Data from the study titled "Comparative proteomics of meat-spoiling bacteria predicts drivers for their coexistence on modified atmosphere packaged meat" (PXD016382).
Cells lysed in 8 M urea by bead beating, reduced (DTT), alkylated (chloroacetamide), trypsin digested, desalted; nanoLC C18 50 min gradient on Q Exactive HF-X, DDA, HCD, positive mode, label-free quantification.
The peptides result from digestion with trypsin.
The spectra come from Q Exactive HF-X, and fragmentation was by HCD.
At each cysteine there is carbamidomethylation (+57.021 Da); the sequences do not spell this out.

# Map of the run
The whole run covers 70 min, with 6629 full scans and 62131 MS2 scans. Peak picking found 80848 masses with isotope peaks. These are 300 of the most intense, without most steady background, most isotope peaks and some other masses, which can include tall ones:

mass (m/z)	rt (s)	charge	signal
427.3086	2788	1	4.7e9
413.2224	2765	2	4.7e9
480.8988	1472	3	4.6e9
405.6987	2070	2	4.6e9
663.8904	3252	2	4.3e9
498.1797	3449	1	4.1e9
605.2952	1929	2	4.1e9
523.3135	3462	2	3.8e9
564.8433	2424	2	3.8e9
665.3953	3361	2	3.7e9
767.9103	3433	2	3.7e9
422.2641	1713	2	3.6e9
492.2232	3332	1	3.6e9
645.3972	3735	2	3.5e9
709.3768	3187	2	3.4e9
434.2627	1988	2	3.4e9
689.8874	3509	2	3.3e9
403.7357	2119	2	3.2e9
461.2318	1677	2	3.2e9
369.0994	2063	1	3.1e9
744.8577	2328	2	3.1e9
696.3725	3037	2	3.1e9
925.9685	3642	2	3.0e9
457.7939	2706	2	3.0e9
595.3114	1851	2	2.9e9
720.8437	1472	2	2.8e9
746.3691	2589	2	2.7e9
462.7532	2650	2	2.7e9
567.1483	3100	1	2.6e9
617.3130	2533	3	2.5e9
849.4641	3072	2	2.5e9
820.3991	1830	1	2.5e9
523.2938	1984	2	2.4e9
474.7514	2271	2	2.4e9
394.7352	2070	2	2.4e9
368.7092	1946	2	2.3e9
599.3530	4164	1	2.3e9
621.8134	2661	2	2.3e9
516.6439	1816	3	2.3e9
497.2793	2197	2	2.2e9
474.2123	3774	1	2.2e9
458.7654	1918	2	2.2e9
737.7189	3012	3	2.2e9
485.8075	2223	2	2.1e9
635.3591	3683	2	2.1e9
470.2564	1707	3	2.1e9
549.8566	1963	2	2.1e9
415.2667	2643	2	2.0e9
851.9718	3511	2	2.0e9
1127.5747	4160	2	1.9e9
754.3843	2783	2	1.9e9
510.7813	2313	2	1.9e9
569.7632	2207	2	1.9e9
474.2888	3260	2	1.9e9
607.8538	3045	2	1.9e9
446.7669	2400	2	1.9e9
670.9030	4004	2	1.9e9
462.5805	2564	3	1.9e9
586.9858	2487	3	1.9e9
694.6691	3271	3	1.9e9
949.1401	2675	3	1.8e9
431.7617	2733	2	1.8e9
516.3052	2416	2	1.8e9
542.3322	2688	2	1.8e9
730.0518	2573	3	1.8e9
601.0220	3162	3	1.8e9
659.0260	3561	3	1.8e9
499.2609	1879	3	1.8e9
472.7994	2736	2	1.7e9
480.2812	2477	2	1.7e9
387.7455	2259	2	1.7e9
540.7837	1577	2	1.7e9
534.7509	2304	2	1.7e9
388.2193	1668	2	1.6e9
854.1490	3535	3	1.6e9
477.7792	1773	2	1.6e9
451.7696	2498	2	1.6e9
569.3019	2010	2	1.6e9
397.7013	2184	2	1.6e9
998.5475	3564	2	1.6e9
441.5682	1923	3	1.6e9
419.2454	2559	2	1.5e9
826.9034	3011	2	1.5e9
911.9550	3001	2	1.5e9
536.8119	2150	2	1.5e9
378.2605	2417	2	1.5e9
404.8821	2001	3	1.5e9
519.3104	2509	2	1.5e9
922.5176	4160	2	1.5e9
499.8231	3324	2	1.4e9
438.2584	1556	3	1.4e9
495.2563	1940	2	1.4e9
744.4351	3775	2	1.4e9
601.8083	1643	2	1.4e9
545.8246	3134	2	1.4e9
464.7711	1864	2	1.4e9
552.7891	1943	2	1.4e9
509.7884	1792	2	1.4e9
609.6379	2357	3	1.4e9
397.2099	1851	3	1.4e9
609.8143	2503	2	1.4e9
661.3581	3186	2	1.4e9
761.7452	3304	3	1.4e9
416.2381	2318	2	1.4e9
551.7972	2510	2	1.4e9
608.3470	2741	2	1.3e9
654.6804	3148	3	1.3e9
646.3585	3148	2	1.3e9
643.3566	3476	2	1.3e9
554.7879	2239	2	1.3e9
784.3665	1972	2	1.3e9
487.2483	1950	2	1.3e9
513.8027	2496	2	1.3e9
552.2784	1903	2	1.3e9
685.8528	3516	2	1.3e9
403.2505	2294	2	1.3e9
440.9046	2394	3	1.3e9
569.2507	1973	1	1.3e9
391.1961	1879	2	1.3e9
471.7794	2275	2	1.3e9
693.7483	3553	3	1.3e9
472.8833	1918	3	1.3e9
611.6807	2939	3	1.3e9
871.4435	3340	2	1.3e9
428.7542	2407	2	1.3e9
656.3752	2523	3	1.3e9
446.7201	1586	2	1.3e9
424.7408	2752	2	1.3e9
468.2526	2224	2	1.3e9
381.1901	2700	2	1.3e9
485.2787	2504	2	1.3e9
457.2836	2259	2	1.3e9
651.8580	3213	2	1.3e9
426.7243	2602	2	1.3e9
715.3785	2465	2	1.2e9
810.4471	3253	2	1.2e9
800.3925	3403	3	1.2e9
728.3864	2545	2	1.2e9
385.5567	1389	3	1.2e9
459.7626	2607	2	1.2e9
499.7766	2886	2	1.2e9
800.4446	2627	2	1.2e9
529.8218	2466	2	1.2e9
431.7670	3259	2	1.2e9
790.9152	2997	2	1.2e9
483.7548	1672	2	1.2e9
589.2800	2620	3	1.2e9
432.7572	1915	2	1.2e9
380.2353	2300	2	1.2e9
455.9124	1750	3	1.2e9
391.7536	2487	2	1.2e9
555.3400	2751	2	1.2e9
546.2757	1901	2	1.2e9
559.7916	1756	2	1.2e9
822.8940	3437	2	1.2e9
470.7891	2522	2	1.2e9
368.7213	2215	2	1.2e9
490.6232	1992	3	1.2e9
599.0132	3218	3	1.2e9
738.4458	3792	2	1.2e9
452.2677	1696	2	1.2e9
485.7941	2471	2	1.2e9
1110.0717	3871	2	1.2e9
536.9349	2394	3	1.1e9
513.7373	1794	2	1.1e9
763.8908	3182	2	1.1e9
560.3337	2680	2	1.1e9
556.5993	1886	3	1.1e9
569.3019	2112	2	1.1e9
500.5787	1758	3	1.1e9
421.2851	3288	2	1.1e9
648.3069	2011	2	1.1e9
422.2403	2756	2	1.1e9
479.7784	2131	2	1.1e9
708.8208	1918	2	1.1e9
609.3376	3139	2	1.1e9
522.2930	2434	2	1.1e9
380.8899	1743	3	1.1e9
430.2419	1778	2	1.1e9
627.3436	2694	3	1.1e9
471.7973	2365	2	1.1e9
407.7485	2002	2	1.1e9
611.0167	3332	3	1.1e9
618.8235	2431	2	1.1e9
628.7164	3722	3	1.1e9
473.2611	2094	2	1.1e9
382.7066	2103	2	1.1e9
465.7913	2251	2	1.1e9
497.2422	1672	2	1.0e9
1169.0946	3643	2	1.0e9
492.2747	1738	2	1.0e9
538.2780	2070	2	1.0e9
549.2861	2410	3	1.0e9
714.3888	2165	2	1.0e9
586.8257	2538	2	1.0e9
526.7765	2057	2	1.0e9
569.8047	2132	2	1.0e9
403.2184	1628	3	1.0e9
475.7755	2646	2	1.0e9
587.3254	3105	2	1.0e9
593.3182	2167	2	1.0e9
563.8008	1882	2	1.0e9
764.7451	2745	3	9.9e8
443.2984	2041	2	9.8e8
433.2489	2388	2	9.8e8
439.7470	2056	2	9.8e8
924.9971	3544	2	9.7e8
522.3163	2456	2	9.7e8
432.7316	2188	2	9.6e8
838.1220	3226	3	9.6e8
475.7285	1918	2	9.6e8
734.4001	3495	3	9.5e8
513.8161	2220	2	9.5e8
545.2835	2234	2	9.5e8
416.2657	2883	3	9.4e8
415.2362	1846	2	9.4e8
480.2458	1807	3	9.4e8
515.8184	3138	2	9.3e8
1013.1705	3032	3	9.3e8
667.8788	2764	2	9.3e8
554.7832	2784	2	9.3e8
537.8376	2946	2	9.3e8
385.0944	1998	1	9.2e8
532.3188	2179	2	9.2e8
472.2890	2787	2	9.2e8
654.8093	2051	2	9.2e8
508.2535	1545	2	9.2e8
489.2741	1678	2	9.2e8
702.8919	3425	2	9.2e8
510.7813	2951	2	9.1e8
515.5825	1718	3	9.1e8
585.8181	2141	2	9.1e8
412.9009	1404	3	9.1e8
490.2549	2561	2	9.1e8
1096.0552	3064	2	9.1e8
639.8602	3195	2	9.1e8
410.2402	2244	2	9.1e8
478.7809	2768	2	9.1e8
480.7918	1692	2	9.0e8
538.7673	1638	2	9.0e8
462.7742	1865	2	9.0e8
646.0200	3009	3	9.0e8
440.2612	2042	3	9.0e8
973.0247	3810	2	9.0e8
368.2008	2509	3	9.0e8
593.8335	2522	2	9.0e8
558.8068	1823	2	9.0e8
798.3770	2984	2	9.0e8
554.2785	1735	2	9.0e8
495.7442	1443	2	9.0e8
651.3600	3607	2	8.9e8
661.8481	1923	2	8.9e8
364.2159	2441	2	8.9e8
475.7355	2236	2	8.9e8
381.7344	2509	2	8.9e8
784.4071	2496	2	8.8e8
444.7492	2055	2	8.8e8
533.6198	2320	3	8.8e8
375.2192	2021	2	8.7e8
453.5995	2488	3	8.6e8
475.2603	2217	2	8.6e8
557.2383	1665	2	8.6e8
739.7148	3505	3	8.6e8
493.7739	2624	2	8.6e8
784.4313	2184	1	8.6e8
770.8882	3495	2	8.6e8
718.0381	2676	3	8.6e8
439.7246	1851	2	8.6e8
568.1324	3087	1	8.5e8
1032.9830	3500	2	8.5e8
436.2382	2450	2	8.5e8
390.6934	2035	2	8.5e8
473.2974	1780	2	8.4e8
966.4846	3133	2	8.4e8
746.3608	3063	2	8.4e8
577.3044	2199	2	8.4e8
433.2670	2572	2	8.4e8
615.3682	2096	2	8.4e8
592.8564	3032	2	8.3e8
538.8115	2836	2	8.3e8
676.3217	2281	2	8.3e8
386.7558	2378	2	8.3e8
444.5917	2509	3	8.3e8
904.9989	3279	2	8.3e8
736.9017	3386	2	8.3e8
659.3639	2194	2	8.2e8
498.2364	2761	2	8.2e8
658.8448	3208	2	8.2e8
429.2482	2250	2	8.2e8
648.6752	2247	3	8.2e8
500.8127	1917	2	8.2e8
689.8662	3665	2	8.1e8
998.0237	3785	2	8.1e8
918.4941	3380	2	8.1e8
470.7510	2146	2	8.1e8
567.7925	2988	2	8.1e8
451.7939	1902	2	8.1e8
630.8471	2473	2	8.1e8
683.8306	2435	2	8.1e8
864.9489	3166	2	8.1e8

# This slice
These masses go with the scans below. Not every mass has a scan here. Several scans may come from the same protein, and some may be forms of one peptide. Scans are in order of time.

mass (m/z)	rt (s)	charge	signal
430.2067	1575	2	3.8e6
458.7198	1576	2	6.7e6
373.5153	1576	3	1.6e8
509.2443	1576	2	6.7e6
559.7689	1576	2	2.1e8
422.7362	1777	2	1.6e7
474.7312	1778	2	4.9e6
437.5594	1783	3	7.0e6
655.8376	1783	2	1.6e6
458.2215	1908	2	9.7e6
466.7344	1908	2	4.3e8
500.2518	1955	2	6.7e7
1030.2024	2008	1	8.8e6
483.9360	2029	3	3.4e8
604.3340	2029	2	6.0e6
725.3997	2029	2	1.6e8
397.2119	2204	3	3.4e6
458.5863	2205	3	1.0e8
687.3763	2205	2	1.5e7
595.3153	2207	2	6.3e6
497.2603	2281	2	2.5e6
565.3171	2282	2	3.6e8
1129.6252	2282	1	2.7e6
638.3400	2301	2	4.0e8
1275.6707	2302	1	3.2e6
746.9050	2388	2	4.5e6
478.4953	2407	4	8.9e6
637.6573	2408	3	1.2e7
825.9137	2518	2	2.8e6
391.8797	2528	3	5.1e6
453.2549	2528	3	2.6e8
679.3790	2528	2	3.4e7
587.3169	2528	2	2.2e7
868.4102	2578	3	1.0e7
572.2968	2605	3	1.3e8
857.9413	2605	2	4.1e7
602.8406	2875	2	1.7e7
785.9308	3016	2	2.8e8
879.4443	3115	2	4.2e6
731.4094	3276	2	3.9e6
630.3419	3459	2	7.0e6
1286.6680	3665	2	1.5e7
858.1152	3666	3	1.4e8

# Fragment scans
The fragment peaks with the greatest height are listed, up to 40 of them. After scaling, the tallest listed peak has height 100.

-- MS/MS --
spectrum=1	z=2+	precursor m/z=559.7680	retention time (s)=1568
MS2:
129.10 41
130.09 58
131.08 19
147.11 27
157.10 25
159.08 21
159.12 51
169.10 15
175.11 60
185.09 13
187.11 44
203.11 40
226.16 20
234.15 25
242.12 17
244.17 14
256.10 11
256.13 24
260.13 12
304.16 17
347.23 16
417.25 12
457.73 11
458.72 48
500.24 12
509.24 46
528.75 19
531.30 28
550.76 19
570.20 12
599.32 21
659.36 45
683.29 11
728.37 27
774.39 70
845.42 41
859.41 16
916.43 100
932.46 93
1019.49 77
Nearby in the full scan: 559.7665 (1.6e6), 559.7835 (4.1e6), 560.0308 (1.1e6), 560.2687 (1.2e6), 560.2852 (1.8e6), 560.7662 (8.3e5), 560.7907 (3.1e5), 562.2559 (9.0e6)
Top candidate: TTGMEHDLSK
Match confidence: 0.99
Protein: Flavocytochrome c (RAK27_07835, A0AAW9K2B2)
Marked peaks:
916.43	y8+
175.11	a2+
130.09	y1-NH3+
458.72	y8++
509.24	y9++
129.10	y1-H2O+
203.11	b2+
728.37	y6+
147.11	y1+
234.15	y2+
159.08	TG internal
599.32	y5+
131.08	TG-CO internal
550.76	precursor-H2O++
242.12	b3-H2O+
347.23	y3+
859.41	y7+
185.09	b2-H2O+
260.13	b3+
500.24	y9-H2O++

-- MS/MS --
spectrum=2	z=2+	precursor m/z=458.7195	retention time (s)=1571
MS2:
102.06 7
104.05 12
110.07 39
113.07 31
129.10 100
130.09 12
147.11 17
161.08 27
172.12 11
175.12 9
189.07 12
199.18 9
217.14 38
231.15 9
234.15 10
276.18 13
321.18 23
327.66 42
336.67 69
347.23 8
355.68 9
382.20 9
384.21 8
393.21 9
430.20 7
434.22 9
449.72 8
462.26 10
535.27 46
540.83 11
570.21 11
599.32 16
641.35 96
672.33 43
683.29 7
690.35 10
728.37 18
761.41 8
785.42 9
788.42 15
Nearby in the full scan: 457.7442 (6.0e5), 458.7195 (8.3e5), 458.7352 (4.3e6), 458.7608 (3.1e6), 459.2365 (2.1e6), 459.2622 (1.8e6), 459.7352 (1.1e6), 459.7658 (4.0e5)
Compared with scan 1, the neutral mass is about 202.10 Da lighter. The two peak together, so the shorter may have broken off the longer in the ion source. Shared peaks include scan 1's y1+, y2+, y3+, y5+ and y6+.
Top candidate: GMEHDLSK
Match confidence: 0.99
Protein: Flavocytochrome c (RAK27_07835, A0AAW9K2B2)
Marked peaks:
129.10	y1-H2O+
110.07	imm H
161.08	a2+
728.37	y6+
147.11	y1+
599.32	y5+
130.09	y1-NH3+
189.07	b2+
104.05	imm M
570.21	b5+
234.15	y2+
462.26	y4+
355.68	y6-H2O++
347.23	y3+
430.20	y7++
683.29	b6+
102.06	imm E

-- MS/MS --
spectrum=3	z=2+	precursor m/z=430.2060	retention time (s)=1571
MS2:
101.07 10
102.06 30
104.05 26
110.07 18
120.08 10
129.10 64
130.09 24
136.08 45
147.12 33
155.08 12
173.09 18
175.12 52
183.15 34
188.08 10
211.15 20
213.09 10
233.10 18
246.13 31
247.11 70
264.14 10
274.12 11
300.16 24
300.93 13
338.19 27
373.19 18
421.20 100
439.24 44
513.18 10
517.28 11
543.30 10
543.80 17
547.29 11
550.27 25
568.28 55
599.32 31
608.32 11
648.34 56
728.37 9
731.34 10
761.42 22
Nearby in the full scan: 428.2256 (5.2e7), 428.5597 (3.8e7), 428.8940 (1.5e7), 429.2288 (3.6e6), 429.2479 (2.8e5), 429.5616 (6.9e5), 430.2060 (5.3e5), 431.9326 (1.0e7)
Against scan 2, this peptide measures about 57.03 Da lighter. The two peak together, so the shorter may have broken off the longer in the ion source. Shared peaks include that scan's y1+, y5+ and y6+. Shifted by that mass: that scan's b5+ to 513.18 (b4+ here).
Top candidate: MEHDLSK
Match confidence: 0.98
Protein: Flavocytochrome c (RAK27_07835, A0AAW9K2B2)
Marked peaks:
421.20	precursor-H2O++
129.10	y1-H2O+
147.12	y1+
599.32	y5+
102.06	imm E
104.05	imm M
130.09	y1-NH3+
300.16	y5++
233.10	a2+
110.07	imm H
513.18	b4+
728.37	y6+

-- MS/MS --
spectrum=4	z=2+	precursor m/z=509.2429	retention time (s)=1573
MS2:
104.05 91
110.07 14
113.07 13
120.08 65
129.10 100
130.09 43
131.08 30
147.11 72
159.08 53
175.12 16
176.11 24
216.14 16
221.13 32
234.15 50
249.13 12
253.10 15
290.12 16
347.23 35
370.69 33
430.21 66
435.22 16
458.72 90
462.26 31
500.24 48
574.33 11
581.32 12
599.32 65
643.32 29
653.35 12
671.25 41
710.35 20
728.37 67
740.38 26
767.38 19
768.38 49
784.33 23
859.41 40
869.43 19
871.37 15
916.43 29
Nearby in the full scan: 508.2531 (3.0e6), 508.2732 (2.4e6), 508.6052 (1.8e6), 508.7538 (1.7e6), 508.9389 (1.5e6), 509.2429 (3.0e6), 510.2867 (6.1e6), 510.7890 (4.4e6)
Against scan 2, the neutral mass is about 101.05 Da heavier. The two peak together, so the shorter may have broken off the longer in the ion source. Recurring here: scan 2's y1+, y2+, y3+, y4+, y5+, y6+ and y7++. Moved by the same mass: scan 2's b2+ to 290.12 (b3+ here), b5+ to 671.25 (b6+ here), b6+ to 784.33 (b7+ here).
Top candidate: TGMEHDLSK
Match confidence: 0.99
Protein: Flavocytochrome c (RAK27_07835, A0AAW9K2B2)
Marked peaks:
129.10	y1-H2O+
104.05	imm M
458.72	y8++
147.11	y1+
728.37	y6+
430.21	y7++
599.32	y5+
159.08	b2+
234.15	y2+
500.24	precursor-H2O++
130.09	y1-NH3+
671.25	b6+
859.41	y7+
347.23	y3+
462.26	y4+
131.08	a2+
916.43	y8+
784.33	b7+
710.35	y6-H2O+
290.12	b3+
216.14	y2-H2O+
871.37	b8+
253.10	HD internal
110.07	imm H

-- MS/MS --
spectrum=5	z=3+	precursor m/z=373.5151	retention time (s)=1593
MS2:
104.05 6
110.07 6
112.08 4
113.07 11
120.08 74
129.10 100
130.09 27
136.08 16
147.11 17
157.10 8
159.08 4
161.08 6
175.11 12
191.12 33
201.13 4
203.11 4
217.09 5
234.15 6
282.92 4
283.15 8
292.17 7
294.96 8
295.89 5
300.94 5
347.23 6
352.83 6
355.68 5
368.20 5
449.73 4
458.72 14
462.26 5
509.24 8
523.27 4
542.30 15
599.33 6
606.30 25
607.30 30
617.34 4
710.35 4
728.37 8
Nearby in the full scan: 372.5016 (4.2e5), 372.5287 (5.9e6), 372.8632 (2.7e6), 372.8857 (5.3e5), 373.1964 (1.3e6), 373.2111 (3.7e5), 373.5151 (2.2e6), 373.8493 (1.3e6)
Same neutral mass as scan 1, at another charge and at about the same time. Recurring here: scan 1's b2+, y1+, y2+, y3+, y5+, y6+, y8++ and y9++.
Top candidate: TTGMEHDLSK
Match confidence: 0.99
Protein: Flavocytochrome c (RAK27_07835, A0AAW9K2B2)
Marked peaks:
129.10	y1-H2O+
130.09	y1-NH3+
147.11	y1+
458.72	y8++
175.11	a2+
728.37	y6+
509.24	y9++
599.33	y5+
234.15	y2+
347.23	y3+
104.05	imm M
110.07	imm H
462.26	y4+
355.68	y6-H2O++
710.35	y6-H2O+
203.11	b2+

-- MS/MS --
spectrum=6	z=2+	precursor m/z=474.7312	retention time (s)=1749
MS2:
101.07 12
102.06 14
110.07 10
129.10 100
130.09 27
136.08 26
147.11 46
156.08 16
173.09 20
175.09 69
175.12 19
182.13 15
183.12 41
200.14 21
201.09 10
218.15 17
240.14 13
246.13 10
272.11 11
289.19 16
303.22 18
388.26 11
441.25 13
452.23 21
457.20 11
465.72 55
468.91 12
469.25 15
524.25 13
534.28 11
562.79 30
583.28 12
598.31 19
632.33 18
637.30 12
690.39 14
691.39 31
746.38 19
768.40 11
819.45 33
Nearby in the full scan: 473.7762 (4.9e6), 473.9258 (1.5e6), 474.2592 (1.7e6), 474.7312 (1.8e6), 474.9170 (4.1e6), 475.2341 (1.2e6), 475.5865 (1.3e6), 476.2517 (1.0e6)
Top candidate: W(ox)NEDVAAK
Match confidence: 0.90
Protein: Flavocytochrome c (RAK27_07835, A0AAW9K2B2)
Marked peaks:
129.10	y1-H2O+
175.09	a1+
465.72	precursor-H2O++
147.11	y1+
130.09	y1-NH3+
200.14	y2-H2O+
746.38	y7+
632.33	y6+
218.15	y2+
289.19	y3+
102.06	imm E
388.26	y4+

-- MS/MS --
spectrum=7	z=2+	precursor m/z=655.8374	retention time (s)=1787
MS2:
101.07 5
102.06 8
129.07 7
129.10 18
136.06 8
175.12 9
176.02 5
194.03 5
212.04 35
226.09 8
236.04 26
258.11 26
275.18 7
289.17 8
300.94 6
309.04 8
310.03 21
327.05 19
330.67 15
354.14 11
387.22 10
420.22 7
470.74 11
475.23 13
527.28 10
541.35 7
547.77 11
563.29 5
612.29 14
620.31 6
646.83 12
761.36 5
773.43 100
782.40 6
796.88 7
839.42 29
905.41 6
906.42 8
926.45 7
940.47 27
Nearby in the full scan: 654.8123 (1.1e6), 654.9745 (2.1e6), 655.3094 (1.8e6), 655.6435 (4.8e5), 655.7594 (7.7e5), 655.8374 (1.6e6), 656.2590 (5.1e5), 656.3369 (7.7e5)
Top candidate: AGELTGGLHGENR
Match confidence: 0.99
Protein: Flavocytochrome c (RAK27_07835, A0AAW9K2B2)
Marked peaks:
839.42	y8+
940.47	y9+
258.11	b3+
612.29	y5+
475.23	y4+
646.83	precursor-H2O++
470.74	y9++
527.28	y10++
175.12	y1+
289.17	y2+
102.06	imm E
129.07	b2+
420.22	y8++
782.40	y7+
620.31	y12++
101.07	a2+

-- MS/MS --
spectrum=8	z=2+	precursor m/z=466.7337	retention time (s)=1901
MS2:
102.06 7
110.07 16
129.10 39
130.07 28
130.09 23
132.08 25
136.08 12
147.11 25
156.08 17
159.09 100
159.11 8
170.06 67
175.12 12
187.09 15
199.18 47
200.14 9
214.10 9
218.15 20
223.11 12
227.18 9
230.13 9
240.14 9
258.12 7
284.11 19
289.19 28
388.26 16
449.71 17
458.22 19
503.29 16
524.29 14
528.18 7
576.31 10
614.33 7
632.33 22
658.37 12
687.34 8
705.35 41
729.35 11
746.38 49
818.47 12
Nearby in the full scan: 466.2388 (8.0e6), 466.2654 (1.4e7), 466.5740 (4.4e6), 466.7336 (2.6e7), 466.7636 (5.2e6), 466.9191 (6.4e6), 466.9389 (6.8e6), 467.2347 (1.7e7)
Relative to scan 6, this peptide measures about 16.00 Da lighter. The peaks in common include that scan's y1+, y2+, y3+, y4+, y6+ and y7+.
Top candidate: WNEDVAAK
Match confidence: 0.99
Protein: Flavocytochrome c (RAK27_07835, A0AAW9K2B2)
Marked peaks:
159.09	imm W
746.38	y7+
129.10	y1-H2O+
289.19	y3+
147.11	y1+
130.09	y1-NH3+
632.33	y6+
218.15	y2+
458.22	precursor-NH3++
284.11	b2-NH3+
388.26	y4+
503.29	y5+
729.35	y7-NH3+
200.14	y2-H2O+
528.18	b4-NH3+
102.06	imm E
614.33	y6-H2O+

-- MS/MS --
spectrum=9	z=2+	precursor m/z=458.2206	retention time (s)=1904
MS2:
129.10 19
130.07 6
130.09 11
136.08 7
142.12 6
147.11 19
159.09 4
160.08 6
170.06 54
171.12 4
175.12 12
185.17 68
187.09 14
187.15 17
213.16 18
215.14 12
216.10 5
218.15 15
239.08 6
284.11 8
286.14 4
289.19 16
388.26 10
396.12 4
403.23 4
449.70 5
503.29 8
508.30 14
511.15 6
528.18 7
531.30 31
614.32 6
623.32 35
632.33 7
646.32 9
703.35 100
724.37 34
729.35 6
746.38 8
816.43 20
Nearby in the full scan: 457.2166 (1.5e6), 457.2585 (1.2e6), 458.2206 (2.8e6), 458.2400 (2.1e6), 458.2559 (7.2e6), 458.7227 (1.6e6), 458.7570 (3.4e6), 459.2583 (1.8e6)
Compared with scan 8, this peptide measures about 17.03 Da lighter. The peaks in common include that scan's y1+, y2+, y3+, y4+, y5+ and y6+. Shifted by that mass: scan 8's y7+ to 729.35.
Top candidate: WN(-nh3)EDVAAK
Match confidence: 0.75
Other candidates: none of these (prob. 0.25)
Protein: Flavocytochrome c (RAK27_07835, A0AAW9K2B2), if the peptide is right
Marked peaks:
129.10	y1-H2O+
147.11	y1+
289.19	y3+
218.15	y2+
130.09	y1-NH3+
388.26	y4+
503.29	y5+
284.11	b2+
528.18	b4+
632.33	y6+
511.15	b4-NH3+
729.35	y7+
614.32	y6-H2O+
449.70	precursor-NH3++
396.12	b3-NH3+
159.09	imm W
286.14	DVA internal

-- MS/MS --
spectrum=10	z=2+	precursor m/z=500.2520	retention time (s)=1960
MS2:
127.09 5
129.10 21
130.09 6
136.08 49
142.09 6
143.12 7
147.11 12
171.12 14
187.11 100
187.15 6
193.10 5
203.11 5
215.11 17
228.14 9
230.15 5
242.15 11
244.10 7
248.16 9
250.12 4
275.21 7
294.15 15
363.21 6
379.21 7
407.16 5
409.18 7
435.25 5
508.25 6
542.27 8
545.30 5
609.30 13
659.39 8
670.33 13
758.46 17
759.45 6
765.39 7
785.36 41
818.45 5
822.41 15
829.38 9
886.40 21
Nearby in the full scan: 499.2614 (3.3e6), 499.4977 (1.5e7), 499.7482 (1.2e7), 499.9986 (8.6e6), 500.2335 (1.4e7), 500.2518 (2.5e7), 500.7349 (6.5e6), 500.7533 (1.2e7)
Top candidate: LGGYTVDM(ox)K
Match confidence: 0.99
Protein: Flavocytochrome c (RAK27_07835, A0AAW9K2B2)
Marked peaks:
136.08	imm Y
129.10	y1-H2O+
886.40	y8+
294.15	y2+
822.41	y8-CH4SO+
171.12	b2+
609.30	y5+
147.11	y1+
829.38	y7+
228.14	b3+
409.18	y3+
765.39	y7-CH4SO+
143.12	a2+
508.25	y4+
130.09	y1-NH3+
545.30	y5-CH4SO+
230.15	y2-CH4SO+

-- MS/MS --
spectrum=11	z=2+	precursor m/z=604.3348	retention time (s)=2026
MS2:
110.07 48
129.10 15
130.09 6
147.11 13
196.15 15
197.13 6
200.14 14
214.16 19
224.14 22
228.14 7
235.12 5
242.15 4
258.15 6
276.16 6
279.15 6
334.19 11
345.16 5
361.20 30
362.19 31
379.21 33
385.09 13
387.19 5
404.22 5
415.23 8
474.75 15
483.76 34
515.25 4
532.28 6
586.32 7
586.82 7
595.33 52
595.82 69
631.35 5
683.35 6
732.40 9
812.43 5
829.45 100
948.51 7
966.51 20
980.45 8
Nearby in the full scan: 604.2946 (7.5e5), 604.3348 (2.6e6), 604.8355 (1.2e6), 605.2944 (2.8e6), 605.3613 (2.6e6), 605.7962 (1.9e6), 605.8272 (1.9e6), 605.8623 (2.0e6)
Top candidate: QIHPTVQQEK
Match confidence: 0.99
Protein: Flavocytochrome c (RAK27_07835, A0AAW9K2B2)
Marked peaks:
829.45	y7+
595.82	precursor-NH3++
595.33	precursor-H2O++
110.07	imm H
483.76	y8++
379.21	b3+
362.19	b3-NH3+
361.20	b3-H2O+
224.14	b2-H2O+
966.51	y8+
214.16	a2+
129.10	y1-H2O+
474.75	y8-H2O++
200.14	VQ-CO internal
147.11	y1+
732.40	y6+
415.23	y7++
228.14	VQ internal
948.51	y8-H2O+
532.28	y4+
258.15	y2-H2O+
130.09	y1-NH3+
683.35	PTVQQE internal
276.16	y2+
631.35	y5+
235.12	HP internal
812.43	y7-NH3+
404.22	y3+
387.19	y3-NH3+
242.15	b2+
515.25	y4-NH3+

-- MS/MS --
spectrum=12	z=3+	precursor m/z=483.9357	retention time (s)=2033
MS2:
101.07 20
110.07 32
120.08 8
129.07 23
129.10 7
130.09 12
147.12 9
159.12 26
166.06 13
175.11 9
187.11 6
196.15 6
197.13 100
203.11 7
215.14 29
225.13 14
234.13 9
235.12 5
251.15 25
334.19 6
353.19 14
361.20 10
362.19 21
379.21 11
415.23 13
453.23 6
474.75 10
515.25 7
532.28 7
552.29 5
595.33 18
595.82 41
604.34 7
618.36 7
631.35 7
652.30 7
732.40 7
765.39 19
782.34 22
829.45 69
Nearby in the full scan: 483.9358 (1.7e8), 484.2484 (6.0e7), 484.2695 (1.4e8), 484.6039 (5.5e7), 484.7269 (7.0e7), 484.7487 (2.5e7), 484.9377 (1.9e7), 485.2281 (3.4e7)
Relative to scan 11, the neutral mass is about 242.13 Da heavier. The two peak together, so the shorter may have broken off the longer in the ion source. Recurring here: scan 11's y1+, y4+, y5+, y6+, y7+ and y7++.
Top candidate: EIQIHPTVQQEK
Match confidence: 0.90
Protein: Flavocytochrome c (RAK27_07835, A0AAW9K2B2)
Marked peaks:
829.45	y7+
595.82	y10-NH3++
110.07	imm H
215.14	a2+
251.15	IH internal
101.07	imm Q
595.33	y10-H2O++
225.13	b2-H2O+
353.19	b3-H2O+
415.23	y7++
130.09	y1-NH3+
379.21	QIH internal
474.75	y8-H2O++
147.12	y1+
515.25	y4-NH3+
631.35	y5+
732.40	y6+
604.34	y10++
129.10	y1-H2O+
532.28	y4+
235.12	HP internal

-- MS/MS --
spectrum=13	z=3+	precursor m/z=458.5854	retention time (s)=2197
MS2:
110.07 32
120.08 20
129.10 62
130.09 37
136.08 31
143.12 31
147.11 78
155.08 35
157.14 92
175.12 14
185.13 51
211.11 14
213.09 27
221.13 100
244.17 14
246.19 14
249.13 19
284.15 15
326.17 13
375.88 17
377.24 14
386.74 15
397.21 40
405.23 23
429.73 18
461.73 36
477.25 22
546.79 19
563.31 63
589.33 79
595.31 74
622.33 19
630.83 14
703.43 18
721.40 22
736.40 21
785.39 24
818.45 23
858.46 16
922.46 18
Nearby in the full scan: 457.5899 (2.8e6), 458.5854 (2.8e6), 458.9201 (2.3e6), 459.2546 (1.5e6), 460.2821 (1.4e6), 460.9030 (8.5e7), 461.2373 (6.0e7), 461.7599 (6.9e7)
Top candidate: IAPGIHYTM(ox)GGIK
Match confidence: 0.99
Protein: Flavocytochrome c (RAK27_07835, A0AAW9K2B2)
Marked peaks:
157.14	a2+
147.11	y1+
595.31	y11++
563.31	y11-CH4SO++
129.10	y1-H2O+
185.13	b2+
397.21	y11+++
130.09	y1-NH3+
461.73	y8++
155.08	PG internal
110.07	imm H
136.08	imm Y
785.39	y7+
405.23	PGIH internal
721.40	y7-CH4SO+
622.33	y6+
546.79	y10++
922.46	y8+
429.73	y8-CH4SO++
858.46	y8-CH4SO+
630.83	y12++

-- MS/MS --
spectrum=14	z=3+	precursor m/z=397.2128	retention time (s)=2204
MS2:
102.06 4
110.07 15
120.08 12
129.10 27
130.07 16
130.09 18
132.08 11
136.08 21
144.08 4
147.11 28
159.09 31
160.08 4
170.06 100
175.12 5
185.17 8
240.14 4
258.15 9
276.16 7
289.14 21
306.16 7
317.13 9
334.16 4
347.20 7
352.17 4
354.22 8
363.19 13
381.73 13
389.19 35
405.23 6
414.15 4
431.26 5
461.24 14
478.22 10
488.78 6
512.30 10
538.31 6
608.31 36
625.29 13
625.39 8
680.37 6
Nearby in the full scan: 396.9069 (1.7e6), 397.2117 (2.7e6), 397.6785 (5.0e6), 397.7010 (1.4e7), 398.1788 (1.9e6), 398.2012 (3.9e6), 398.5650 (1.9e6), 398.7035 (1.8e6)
Top candidate: PGIHYTM(ox)GGIK
Match confidence: 0.30
Other candidates: RKDSIENAEK (prob. 0.05); none of these (prob. 0.65)
Another sequence also explains some of the peaks.
Protein: Flavocytochrome c (RAK27_07835, A0AAW9K2B2), if the peptide is right
Marked peaks under the best match:
147.11	y1+
136.08	imm Y
130.09	y1-NH3+
110.07	imm H
405.23	b4+

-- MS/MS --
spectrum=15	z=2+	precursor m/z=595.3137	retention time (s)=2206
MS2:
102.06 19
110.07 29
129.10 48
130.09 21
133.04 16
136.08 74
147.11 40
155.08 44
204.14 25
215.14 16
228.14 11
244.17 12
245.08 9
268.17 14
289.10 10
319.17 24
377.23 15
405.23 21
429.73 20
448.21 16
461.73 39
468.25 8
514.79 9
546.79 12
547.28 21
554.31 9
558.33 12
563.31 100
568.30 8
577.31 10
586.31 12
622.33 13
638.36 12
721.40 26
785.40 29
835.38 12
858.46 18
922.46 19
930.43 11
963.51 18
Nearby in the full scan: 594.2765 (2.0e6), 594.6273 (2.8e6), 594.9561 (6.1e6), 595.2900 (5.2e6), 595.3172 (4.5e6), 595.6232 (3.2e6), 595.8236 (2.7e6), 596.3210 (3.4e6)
Against scan 13, the neutral mass is about 184.12 Da lighter. The two peak together, so the shorter may have broken off the longer in the ion source. The peaks in common include that scan's y1+, y6+, y7+, y8+, y8++ and y10++.
Top candidate: PGIHYTM(ox)GGIK
Match confidence: 0.99
Protein: Flavocytochrome c (RAK27_07835, A0AAW9K2B2)
Marked peaks:
563.31	precursor-CH4SO++
136.08	imm Y
129.10	y1-H2O+
155.08	b2+
147.11	y1+
461.73	y8++
785.40	y7+
110.07	imm H
721.40	y7-CH4SO+
130.09	y1-NH3+
405.23	b4+
429.73	y8-CH4SO++
922.46	y8+
858.46	y8-CH4SO+
377.23	a4+
268.17	b3+
622.33	y6+
586.31	precursor-H2O++
546.79	y10++
558.33	y6-CH4SO+
228.14	GGI internal
930.43	b9+
514.79	y10-CH4SO++
568.30	b5+

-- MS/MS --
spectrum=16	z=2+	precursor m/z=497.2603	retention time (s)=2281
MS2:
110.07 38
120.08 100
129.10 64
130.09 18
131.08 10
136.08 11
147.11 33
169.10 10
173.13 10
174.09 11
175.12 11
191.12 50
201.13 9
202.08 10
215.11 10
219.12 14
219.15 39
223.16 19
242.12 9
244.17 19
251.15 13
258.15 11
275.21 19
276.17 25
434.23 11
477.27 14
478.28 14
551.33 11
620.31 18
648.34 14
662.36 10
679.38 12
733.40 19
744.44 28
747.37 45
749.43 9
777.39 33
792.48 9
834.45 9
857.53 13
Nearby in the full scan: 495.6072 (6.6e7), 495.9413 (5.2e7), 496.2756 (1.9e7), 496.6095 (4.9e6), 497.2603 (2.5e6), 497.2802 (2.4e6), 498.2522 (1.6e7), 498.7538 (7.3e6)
Top candidate: FVNELDTR
Match confidence: 0.90
Protein: Flavocytochrome c (RAK27_07835, A0AAW9K2B2)
Marked peaks:
120.08	imm F
747.37	y6+
219.15	a2+
276.17	y2+
175.12	y1+

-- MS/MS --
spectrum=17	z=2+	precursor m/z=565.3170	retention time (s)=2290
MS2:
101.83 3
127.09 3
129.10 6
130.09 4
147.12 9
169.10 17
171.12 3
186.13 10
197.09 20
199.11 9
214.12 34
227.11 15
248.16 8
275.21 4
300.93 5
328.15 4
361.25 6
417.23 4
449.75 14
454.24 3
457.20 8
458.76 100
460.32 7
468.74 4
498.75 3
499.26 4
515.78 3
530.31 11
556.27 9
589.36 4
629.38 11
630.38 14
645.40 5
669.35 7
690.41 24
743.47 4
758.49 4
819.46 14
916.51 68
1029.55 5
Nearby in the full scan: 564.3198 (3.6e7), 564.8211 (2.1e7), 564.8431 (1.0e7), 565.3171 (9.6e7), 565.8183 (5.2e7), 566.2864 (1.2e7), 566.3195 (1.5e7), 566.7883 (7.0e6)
Top candidate: VNPETEVLTK
Match confidence: 0.99
Protein: Flavocytochrome c (RAK27_07835, A0AAW9K2B2)
Marked peaks:
458.76	y8++
916.51	y8+
214.12	b2+
690.41	y6+
197.09	b2-NH3+
227.11	PE internal
449.75	y8-H2O++
819.46	y7+
186.13	a2+
147.12	y1+
199.11	PE-CO internal
556.27	PETEV internal
248.16	y2+
457.20	PETE internal
669.35	PETEVL internal
460.32	y4+
129.10	y1-H2O+
361.25	y3+
328.15	PET internal
130.09	y1-NH3+
589.36	y5+
515.78	y9++

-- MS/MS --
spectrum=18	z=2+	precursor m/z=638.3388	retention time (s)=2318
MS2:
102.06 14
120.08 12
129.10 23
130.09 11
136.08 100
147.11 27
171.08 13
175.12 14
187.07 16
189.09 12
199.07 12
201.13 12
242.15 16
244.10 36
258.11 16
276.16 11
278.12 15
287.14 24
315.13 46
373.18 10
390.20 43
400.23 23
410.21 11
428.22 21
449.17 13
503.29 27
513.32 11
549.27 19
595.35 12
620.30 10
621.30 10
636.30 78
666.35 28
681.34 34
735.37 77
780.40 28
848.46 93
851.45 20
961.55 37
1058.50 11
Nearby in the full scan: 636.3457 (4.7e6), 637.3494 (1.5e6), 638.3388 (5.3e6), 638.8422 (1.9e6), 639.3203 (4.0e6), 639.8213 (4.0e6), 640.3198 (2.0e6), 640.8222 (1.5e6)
Top candidate: GEGAILVSSTGER
Match confidence: 0.99
Protein: Flavocytochrome c (RAK27_07835, A0AAW9K2B2)
Marked peaks:
848.46	y8+
636.30	y6+
735.37	y7+
315.13	b4+
961.55	y9+
244.10	b3+
287.14	y2-NH3+
400.23	a5+
428.22	b5+
549.27	y5+
187.07	b2+
258.11	EGA internal
242.15	GAI internal
102.06	imm E
175.12	y1+
171.08	ST-H2O internal
189.09	ST internal
410.21	b5-H2O+

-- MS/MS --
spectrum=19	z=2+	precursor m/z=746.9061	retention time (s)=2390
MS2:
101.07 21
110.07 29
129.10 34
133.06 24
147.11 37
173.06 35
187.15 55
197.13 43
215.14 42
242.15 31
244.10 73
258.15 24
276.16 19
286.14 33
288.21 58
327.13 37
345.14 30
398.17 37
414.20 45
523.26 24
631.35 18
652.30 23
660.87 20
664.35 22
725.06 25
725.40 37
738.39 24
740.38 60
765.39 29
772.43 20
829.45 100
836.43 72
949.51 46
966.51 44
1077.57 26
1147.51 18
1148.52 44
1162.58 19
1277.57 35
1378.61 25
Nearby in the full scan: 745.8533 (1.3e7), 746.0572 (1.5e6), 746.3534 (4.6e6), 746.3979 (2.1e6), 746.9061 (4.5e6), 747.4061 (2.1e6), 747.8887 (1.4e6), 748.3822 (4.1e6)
Compared with scan 12, this peptide measures about 43.01 Da heavier. The peaks in common include that scan's y1+, y5+ and y7+.
Top candidate: (carb)-EIQIHPTVQQEK
Match confidence: 0.90
Protein: Flavocytochrome c (RAK27_07835, A0AAW9K2B2)
Marked peaks:
829.45	y7+
414.20	b3+
966.51	y8+
147.11	y1+
173.06	b1+
129.10	y1-H2O+
286.14	b2+
110.07	imm H
258.15	a2+
738.39	precursor-NH3++
664.35	b5+
101.07	imm Q
660.87	y11++
276.16	y2+
631.35	y5+

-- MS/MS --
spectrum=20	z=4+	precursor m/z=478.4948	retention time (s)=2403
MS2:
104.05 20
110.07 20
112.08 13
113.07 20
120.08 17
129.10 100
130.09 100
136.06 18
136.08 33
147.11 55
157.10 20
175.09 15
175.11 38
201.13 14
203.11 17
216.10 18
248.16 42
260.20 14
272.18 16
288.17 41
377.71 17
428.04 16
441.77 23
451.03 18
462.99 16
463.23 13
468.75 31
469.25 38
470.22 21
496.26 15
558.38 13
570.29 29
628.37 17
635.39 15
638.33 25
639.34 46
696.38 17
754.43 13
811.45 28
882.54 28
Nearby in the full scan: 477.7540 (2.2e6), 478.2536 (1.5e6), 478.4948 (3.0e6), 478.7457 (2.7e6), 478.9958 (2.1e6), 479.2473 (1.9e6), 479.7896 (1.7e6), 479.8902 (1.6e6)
Top candidate: TTGMEHDLSKGPYYAIK
Match confidence: 0.80
Other candidates: TTGMDHDLTKGPYYAIK (prob. 0.10)
Another sequence also explains some of the peaks.
Protein: Flavocytochrome c (RAK27_07835, A0AAW9K2B2), if the peptide is right
Marked peaks under the best match:
129.10	y1-H2O+
130.09	y1-NH3+
147.11	y1+
175.11	a2+
136.08	imm Y
570.29	y15+++
811.45	y7+
104.05	imm M
110.07	imm H
696.38	y12++
203.11	b2+
377.71	y6++
260.20	y2+
754.43	y6+

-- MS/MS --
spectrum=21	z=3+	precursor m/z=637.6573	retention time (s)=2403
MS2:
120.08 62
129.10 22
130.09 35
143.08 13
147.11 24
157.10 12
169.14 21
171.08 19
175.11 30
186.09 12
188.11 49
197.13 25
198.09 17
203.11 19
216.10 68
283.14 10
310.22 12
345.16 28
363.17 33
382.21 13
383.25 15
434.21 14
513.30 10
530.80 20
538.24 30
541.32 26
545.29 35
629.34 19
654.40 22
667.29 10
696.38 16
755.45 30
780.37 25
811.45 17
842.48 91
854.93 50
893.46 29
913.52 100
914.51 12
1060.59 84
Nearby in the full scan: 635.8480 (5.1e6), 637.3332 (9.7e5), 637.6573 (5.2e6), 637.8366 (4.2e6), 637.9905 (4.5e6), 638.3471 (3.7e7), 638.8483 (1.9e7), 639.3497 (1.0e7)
Compared with scan 5, the neutral mass is about 792.43 Da heavier. Recurring here: that scan's b2+ and y1+. Shifted by that mass, divided by the ion's charge: scan 5's y8++ to 854.93 (y15++ here).
Top candidate: TTGMEHDLSKGPYYAIK
Match confidence: 0.85
Other candidates: none of these (prob. 0.15)
Protein: Flavocytochrome c (RAK27_07835, A0AAW9K2B2)
Marked peaks:
854.93	y15++
130.09	y1-NH3+
175.11	a2+
147.11	y1+
129.10	y1-H2O+
203.11	b2+
811.45	y7+
696.38	y12++
Apparently also in the isolation window: NTFASTLSAHVK/2 at m/z 638.35, with b2+ 216.10, b3+ 363.17, y3+ 383.25, b4+ 434.21, y5+ 541.32, y6+ 654.40, y7+ 755.45, y8+ 842.48, y9+ 913.52, y10+ 1060.59

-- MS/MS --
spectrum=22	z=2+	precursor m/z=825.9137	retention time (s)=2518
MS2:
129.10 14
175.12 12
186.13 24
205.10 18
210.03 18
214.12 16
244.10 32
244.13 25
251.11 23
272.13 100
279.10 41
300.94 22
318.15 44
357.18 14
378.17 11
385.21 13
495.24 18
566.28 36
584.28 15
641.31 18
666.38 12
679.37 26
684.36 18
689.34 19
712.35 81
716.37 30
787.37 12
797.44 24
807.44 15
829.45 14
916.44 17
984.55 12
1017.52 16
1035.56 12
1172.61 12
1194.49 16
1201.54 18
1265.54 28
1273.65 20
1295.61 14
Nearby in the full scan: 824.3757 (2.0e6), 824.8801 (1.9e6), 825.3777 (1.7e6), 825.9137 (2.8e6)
Top candidate: DYVTTNQIGSTGD(-h2o)GIK
Match confidence: 0.15
Other candidates: DYVTTNQIGST(-h2o)GDGIK (prob. 0.15); DYVTTNQIGS(-h2o)TGDGIK (prob. 0.10); none of these (prob. 0.60)
The site of the modification is ambiguous.
Protein: Flavocytochrome c (RAK27_07835, A0AAW9K2B2), if the peptide is right
Marked peaks under the best match:
279.10	b2+
716.37	y8+
251.11	a2+
1273.65	y13+
829.45	y9+
129.10	y1-H2O+
1172.61	y12+
378.17	b3+

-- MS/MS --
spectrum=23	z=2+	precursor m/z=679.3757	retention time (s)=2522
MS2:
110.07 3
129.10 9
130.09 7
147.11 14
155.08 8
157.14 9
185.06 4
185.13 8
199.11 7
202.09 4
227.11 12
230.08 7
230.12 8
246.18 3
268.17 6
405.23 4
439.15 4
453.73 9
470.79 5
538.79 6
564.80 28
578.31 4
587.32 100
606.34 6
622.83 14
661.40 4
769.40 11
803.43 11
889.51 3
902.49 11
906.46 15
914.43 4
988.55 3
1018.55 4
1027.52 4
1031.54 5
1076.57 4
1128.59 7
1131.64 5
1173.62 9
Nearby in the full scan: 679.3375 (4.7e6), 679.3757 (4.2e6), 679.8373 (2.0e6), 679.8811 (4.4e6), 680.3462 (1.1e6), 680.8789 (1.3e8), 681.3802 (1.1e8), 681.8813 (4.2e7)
Relative to scan 13, this peptide measures about 16.00 Da lighter. Shared peaks include scan 13's b2+ and y1+. Shifted by that mass, divided by the ion's charge: that scan's y6+ to 606.34, y7+ to 769.40, y8+ to 906.46, y8++ to 453.73, y10++ to 538.79.
Top candidate: IAPGIHYTMGGIK
Match confidence: 0.99
Protein: Flavocytochrome c (RAK27_07835, A0AAW9K2B2)
Marked peaks:
587.32	y11++
906.46	y8+
147.11	y1+
622.83	y12++
769.40	y7+
453.73	y8++
1173.62	y11+
157.14	a2+
129.10	y1-H2O+
185.13	b2+
155.08	PG internal
130.09	y1-NH3+
538.79	y10++
268.17	PGI internal
606.34	y6+
405.23	PGIH internal
1076.57	y10+
578.31	y11-H2O++
110.07	imm H
Apparently also in the isolation window: DNPEVDEEALVK/2 at m/z 679.34, with b2+ 230.08, y2+ 246.18, y7+ 803.43, y8+ 902.49, y9+ 1031.54, y10+ 1128.59

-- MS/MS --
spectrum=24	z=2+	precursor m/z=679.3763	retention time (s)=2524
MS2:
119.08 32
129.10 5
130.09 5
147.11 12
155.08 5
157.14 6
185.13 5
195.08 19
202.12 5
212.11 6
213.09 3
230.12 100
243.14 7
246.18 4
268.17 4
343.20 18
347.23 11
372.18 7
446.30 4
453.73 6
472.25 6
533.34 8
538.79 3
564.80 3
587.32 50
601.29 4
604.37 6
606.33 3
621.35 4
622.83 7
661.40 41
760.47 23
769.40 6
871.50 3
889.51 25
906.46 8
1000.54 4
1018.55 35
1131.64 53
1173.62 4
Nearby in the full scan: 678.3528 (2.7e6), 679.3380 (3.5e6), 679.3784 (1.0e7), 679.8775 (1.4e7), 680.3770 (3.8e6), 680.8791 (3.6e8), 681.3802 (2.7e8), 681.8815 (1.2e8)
Same precursor as scan 23 and at about the same time. The peaks in common include scan 23's y6+, y7+, y8+, y8++, y10++, y11+, y11++ and y12++.
Top candidate: IAPGIHYTMGGIK
Match confidence: 0.99
Protein: Flavocytochrome c (RAK27_07835, A0AAW9K2B2)
Marked peaks:
587.32	y11++
147.11	y1+
906.46	y8+
622.83	y12++
769.40	y7+
157.14	a2+
453.73	y8++
129.10	y1-H2O+
185.13	b2+
130.09	y1-NH3+
1173.62	y11+
268.17	PGI internal
538.79	y10++
606.33	y6+

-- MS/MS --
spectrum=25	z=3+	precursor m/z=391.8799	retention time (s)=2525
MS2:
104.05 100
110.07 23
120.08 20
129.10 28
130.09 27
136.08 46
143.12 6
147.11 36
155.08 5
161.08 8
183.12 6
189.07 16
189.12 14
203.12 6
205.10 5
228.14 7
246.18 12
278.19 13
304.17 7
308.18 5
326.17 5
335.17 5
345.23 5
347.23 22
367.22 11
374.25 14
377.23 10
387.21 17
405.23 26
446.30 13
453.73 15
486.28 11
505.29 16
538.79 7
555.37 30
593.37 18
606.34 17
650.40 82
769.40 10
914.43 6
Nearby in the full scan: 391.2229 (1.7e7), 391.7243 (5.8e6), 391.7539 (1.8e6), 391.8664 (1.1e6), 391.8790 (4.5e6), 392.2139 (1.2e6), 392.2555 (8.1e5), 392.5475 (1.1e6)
Compared with scan 15, the neutral mass is about 15.99 Da lighter. Recurring here: that scan's b2+, b4+ and y1+. Shifted by that mass, divided by the ion's charge: that scan's b9+ to 914.43, y6+ to 606.34, y7+ to 769.40, y8++ to 453.73, y10++ to 538.79.
Top candidate: PGIHYTMGGIK
Match confidence: 0.99
Protein: Flavocytochrome c (RAK27_07835, A0AAW9K2B2)
Marked peaks:
104.05	imm M
136.08	imm Y
147.11	y1+
129.10	y1-H2O+
130.09	y1-NH3+
405.23	b4+
110.07	imm H
606.34	y6+
189.07	MG internal
505.29	y5+
453.73	y8++
374.25	y4+
377.23	a4+
769.40	y7+
161.08	MG-CO internal
538.79	y10++
228.14	GGI internal
203.12	b4++
914.43	b9+
308.18	GIH internal
335.17	b6++
326.17	b6-H2O++
155.08	b2+

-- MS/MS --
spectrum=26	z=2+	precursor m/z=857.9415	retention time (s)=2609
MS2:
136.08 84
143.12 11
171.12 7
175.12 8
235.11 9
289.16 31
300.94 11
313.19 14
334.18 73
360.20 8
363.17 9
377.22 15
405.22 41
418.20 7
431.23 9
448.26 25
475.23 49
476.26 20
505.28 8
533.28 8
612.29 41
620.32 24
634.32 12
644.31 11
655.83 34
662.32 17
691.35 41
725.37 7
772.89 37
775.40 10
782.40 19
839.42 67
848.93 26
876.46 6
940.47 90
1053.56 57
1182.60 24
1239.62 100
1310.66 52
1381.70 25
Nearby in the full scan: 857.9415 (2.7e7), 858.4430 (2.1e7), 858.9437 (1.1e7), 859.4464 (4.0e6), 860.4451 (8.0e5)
Compared with scan 7, this peptide measures about 404.21 Da heavier. The peaks in common include scan 7's y1+, y2+, y4+, y5+, y7+, y8+, y9+ and y12++. Shifted by that mass: that scan's b2+ to 533.28 (b6+ here), b3+ to 662.32 (b7+ here).
Top candidate: GLYAAGELTGGLHGENR
Match confidence: 0.99
Protein: Flavocytochrome c (RAK27_07835, A0AAW9K2B2)
Marked peaks:
1239.62	y12+
940.47	y9+
136.08	imm Y
334.18	b3+
839.42	y8+
1053.56	y10+
1310.66	y13+
475.23	y4+
405.22	b4+
612.29	y5+
691.35	y14++
772.89	y15++
655.83	y13++
289.16	y2+
848.93	precursor-H2O++
1381.70	y14+
448.26	a5+
1182.60	y11+
620.32	y12++
476.26	b5+
782.40	y7+
662.32	b7+
377.22	a4+
634.32	a7+
644.31	b7-H2O+
143.12	a2+
775.40	b8+
363.17	YAAG internal
235.11	YA internal
175.12	y1+
505.28	a6+
533.28	b6+
171.12	b2+
725.37	y6+
876.46	b9+

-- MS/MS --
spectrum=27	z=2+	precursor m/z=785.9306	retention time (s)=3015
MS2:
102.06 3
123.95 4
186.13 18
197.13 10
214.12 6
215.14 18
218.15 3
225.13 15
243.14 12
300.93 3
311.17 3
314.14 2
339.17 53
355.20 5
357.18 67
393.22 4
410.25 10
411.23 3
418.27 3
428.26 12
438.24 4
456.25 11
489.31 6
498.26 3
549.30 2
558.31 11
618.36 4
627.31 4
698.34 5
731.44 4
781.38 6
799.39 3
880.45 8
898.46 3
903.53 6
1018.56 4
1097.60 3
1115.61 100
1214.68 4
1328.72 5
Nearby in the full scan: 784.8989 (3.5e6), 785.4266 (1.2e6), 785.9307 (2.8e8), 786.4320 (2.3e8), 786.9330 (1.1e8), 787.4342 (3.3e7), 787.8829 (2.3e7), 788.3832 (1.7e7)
Top candidate: EINVPDTALEATVAK
Match confidence: 0.99
Protein: Flavocytochrome c (RAK27_07835, A0AAW9K2B2)
Marked peaks:
1115.61	y11+
357.18	b3+
339.17	b3-H2O+
186.13	NV-CO internal
215.14	a2+
225.13	b2-H2O+
428.26	a4+
243.14	b2+
558.31	y11++
456.25	b4+
197.13	VP internal
214.12	NV internal
903.53	y9+
489.31	y5+
1328.72	y13+
1018.56	y10+
438.24	b4-H2O+
618.36	y6+
627.31	PDTALE internal
731.44	y7+
1214.68	y12+
1097.60	y11-H2O+
418.27	y4+
498.26	PDTAL internal
311.17	NVP internal
102.06	a1+
218.15	y2+
314.14	PDT internal
549.30	y11-H2O++

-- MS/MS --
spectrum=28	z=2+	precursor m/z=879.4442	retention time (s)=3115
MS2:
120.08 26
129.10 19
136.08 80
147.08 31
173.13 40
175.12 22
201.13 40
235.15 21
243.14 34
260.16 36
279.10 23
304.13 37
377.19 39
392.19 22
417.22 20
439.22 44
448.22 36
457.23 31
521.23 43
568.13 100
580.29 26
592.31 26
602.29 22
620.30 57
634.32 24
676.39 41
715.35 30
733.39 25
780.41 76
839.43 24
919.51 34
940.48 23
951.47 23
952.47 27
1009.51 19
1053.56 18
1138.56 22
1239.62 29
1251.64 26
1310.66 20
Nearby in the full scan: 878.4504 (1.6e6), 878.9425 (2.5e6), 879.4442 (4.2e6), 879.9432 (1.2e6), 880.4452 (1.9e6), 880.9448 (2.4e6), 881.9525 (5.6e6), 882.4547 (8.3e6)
Top candidate: (carb)-GLYAAGELTGGLHGENR
Match confidence: 0.35
Other candidates: none of these (prob. 0.65)
Protein: Flavocytochrome c (RAK27_07835, A0AAW9K2B2), if the peptide is right
Marked peaks:
136.08	imm Y
377.19	b3+
448.22	b4+
1239.62	y12+
839.43	y8+
940.48	y9+
175.12	y1+
1310.66	y13+
1053.56	y10+

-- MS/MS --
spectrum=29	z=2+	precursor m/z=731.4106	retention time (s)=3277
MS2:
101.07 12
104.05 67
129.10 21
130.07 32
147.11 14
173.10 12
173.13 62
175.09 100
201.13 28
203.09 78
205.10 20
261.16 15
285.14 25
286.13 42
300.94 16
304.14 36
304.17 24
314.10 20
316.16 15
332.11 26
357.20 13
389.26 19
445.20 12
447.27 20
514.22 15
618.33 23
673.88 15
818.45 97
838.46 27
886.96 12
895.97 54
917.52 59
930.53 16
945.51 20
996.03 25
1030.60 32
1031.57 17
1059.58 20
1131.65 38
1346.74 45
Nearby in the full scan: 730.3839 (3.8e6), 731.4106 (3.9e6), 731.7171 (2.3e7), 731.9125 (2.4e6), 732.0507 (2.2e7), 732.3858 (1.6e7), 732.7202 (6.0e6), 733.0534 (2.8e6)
Top candidate: GFVVEGQTLAELAK
Match confidence: 0.80
Other candidates: none of these (prob. 0.20)
Protein: Flavocytochrome c (RAK27_07835, A0AAW9K2B2), if the peptide is right
Marked peaks:
201.13	y2-NH3+
304.17	b3+
129.10	y1-H2O+
1059.58	y10+
205.10	b2+
930.53	y9+
147.11	y1+
101.07	imm Q

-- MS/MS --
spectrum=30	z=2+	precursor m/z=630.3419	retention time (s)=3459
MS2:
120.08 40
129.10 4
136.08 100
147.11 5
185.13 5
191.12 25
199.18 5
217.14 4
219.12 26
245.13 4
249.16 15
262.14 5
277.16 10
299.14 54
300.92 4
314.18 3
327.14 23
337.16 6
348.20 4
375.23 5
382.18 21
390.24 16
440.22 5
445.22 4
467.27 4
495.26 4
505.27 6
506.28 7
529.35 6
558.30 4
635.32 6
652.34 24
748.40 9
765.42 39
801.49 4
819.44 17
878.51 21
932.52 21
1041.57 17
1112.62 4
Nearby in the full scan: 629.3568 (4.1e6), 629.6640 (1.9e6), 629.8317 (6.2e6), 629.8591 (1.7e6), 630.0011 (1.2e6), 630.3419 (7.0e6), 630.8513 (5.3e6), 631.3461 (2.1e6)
Top candidate: FAYLIFDSGVK
Match confidence: 0.90
Protein: Flavocytochrome c (RAK27_07835, A0AAW9K2B2)
Marked peaks:
136.08	imm Y
120.08	imm F
765.42	y7+
219.12	b2+
191.12	a2+
652.34	y6+
878.51	y8+
382.18	b3+
1041.57	y9+
390.24	y4+
249.16	YL-CO internal
277.16	YL internal
748.40	y7-NH3+
505.27	y5+
635.32	y6-NH3+
147.11	y1+
1112.62	y10+
348.20	AYL internal
129.10	y1-H2O+
467.27	a4+
495.26	b4+
Apparently also in the isolation window: YYLAIEMLDK/2 at m/z 629.83, with y2+ 262.14, b2+ 327.14, y3+ 375.23, b3+ 440.22, y7+ 819.44, y8+ 932.52

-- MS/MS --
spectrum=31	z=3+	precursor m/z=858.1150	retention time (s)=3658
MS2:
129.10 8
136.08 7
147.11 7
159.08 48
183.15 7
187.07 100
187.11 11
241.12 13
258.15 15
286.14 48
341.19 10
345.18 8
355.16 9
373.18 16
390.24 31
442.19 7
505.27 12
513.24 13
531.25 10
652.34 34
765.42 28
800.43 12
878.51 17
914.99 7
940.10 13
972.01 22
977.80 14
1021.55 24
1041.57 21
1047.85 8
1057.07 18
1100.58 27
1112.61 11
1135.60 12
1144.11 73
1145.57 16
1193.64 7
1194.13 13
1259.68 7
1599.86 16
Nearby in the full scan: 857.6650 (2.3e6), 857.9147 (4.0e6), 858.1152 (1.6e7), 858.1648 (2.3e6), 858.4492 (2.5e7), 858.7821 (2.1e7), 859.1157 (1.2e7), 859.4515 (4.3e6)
Relative to scan 30, the neutral mass is about 1312.65 Da heavier. Shared peaks include that scan's y1+, y4+, y5+, y6+, y7+, y8+, y9+ and y10+.
Top candidate: DAVSSAVNQTPDKFAYLIFDSGVK
Match confidence: 0.99
Protein: Flavocytochrome c (RAK27_07835, A0AAW9K2B2)
Marked peaks:
187.07	b2+
1144.11	y21++
286.14	b3+
159.08	a2+
652.34	y6+
390.24	y4+
765.42	y7+
1100.58	y20++
1021.55	y18++
972.01	y17++
1041.57	y9+
1057.07	y19++
878.51	y8+
1599.86	y14+
373.18	b4+
258.15	a3+
513.24	b6-H2O+
505.27	y5+
800.43	y14++
1112.61	y10+
187.11	y4-NH3++
341.19	PDK internal
531.25	b6+
355.16	b4-H2O+
129.10	y1-H2O+
345.18	a4+
1193.64	y22++
147.11	y1+
1259.68	y11+
136.08	imm Y
914.99	y16++

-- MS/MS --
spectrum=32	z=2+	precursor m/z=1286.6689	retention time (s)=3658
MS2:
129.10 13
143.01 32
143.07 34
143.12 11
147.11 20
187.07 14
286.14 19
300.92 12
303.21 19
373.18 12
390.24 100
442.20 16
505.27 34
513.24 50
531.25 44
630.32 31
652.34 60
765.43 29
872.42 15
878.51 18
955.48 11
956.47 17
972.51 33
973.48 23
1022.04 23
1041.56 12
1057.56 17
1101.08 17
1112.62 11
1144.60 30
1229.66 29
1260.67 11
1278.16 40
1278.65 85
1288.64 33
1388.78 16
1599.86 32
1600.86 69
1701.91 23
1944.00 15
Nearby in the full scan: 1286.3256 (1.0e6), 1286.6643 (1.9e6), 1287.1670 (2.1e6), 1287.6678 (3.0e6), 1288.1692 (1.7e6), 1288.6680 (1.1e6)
Same neutral mass as scan 31, at another charge and at about the same time. Shared peaks include that scan's y4+, y5+, y6+, y7+, y8+, y9+, y10+ and y14+.
Top candidate: DAVSSAVNQTPDKFAYLIFDSGVK
Match confidence: 0.99
Protein: Flavocytochrome c (RAK27_07835, A0AAW9K2B2)
Marked peaks:
390.24	y4+
652.34	y6+
513.24	b6-H2O+
531.25	b6+
1278.16	precursor-NH3++
505.27	y5+
1599.86	y14+
630.32	b7+
765.43	y7+
973.48	b10+
147.11	y1+
303.21	y3+
286.14	b3+
878.51	y8+
442.20	b5-H2O+
872.42	b9+
187.07	b2+
129.10	y1-H2O+
1041.56	y9+
373.18	b4+
1112.62	y10+

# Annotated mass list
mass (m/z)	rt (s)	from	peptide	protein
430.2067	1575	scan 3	MEHDLSK	Flavocytochrome c (A0AAW9K2B2)
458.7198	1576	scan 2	GMEHDLSK	Flavocytochrome c (A0AAW9K2B2)
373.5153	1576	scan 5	TTGMEHDLSK	Flavocytochrome c (A0AAW9K2B2)
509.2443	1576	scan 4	TGMEHDLSK	Flavocytochrome c (A0AAW9K2B2)
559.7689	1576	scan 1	TTGMEHDLSK	Flavocytochrome c (A0AAW9K2B2)
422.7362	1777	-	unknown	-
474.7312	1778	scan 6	W(ox)NEDVAAK	Flavocytochrome c (A0AAW9K2B2)
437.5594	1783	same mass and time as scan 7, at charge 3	AGELTGGLHGENR	Flavocytochrome c (A0AAW9K2B2)
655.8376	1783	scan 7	AGELTGGLHGENR	Flavocytochrome c (A0AAW9K2B2)
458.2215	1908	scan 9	WN(-nh3)EDVAAK (uncertain)	Flavocytochrome c (A0AAW9K2B2), if the peptide is right
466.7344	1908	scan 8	WNEDVAAK	Flavocytochrome c (A0AAW9K2B2)
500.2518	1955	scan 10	LGGYTVDM(ox)K	Flavocytochrome c (A0AAW9K2B2)
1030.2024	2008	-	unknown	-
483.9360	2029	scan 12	EIQIHPTVQQEK	Flavocytochrome c (A0AAW9K2B2)
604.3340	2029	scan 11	QIHPTVQQEK	Flavocytochrome c (A0AAW9K2B2)
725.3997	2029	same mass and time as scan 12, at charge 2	EIQIHPTVQQEK	Flavocytochrome c (A0AAW9K2B2)
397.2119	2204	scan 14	PGIHYTM(ox)GGIK (only a guess)	Flavocytochrome c (A0AAW9K2B2), if the peptide is right
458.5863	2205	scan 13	IAPGIHYTM(ox)GGIK	Flavocytochrome c (A0AAW9K2B2)
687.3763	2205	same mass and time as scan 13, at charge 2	IAPGIHYTM(ox)GGIK	Flavocytochrome c (A0AAW9K2B2)
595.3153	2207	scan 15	PGIHYTM(ox)GGIK	Flavocytochrome c (A0AAW9K2B2)
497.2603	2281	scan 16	FVNELDTR	Flavocytochrome c (A0AAW9K2B2)
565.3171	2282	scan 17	VNPETEVLTK	Flavocytochrome c (A0AAW9K2B2)
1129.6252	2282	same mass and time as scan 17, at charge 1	VNPETEVLTK	Flavocytochrome c (A0AAW9K2B2)
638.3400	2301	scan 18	GEGAILVSSTGER	Flavocytochrome c (A0AAW9K2B2)
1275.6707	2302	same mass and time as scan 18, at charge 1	GEGAILVSSTGER	Flavocytochrome c (A0AAW9K2B2)
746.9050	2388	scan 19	(carb)-EIQIHPTVQQEK	Flavocytochrome c (A0AAW9K2B2)
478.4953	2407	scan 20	TTGMEHDLSKGPYYAIK (uncertain)	Flavocytochrome c (A0AAW9K2B2), if the peptide is right
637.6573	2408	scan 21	TTGMEHDLSKGPYYAIK	Flavocytochrome c (A0AAW9K2B2)
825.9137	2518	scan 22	DYVTTNQIGSTGD(-h2o)GIK (only a guess)	Flavocytochrome c (A0AAW9K2B2), if the peptide is right
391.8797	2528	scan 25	PGIHYTMGGIK	Flavocytochrome c (A0AAW9K2B2)
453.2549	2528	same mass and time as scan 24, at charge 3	IAPGIHYTMGGIK	Flavocytochrome c (A0AAW9K2B2)
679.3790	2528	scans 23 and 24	IAPGIHYTMGGIK	Flavocytochrome c (A0AAW9K2B2)
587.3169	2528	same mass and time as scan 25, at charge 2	PGIHYTMGGIK	Flavocytochrome c (A0AAW9K2B2)
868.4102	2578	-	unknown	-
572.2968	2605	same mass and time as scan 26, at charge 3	GLYAAGELTGGLHGENR	Flavocytochrome c (A0AAW9K2B2)
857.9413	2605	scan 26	GLYAAGELTGGLHGENR	Flavocytochrome c (A0AAW9K2B2)
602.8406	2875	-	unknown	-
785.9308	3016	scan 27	EINVPDTALEATVAK	Flavocytochrome c (A0AAW9K2B2)
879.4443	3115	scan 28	(carb)-GLYAAGELTGGLHGENR (only a guess)	Flavocytochrome c (A0AAW9K2B2), if the peptide is right
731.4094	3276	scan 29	GFVVEGQTLAELAK (uncertain)	Flavocytochrome c (A0AAW9K2B2), if the peptide is right
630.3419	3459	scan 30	FAYLIFDSGVK	Flavocytochrome c (A0AAW9K2B2)
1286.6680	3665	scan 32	DAVSSAVNQTPDKFAYLIFDSGVK	Flavocytochrome c (A0AAW9K2B2)
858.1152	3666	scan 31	DAVSSAVNQTPDKFAYLIFDSGVK	Flavocytochrome c (A0AAW9K2B2)

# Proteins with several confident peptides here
- Scans 1, 2, 3, 4, 5, 6, 7, 8, 10, 11, 12, 13, 15, 16, 17, 18, 19, 21, 23, 24, 25, 26, 27, 30, 31 and 32: 19 peptides of Flavocytochrome c (RAK27_07835, A0AAW9K2B2). These scans cover residues 289-309, 319-363, 390-412, 420-459 and 466-482 of its 510 residues. Scans 9, 14, 20, 22, 28 and 29 may belong here too.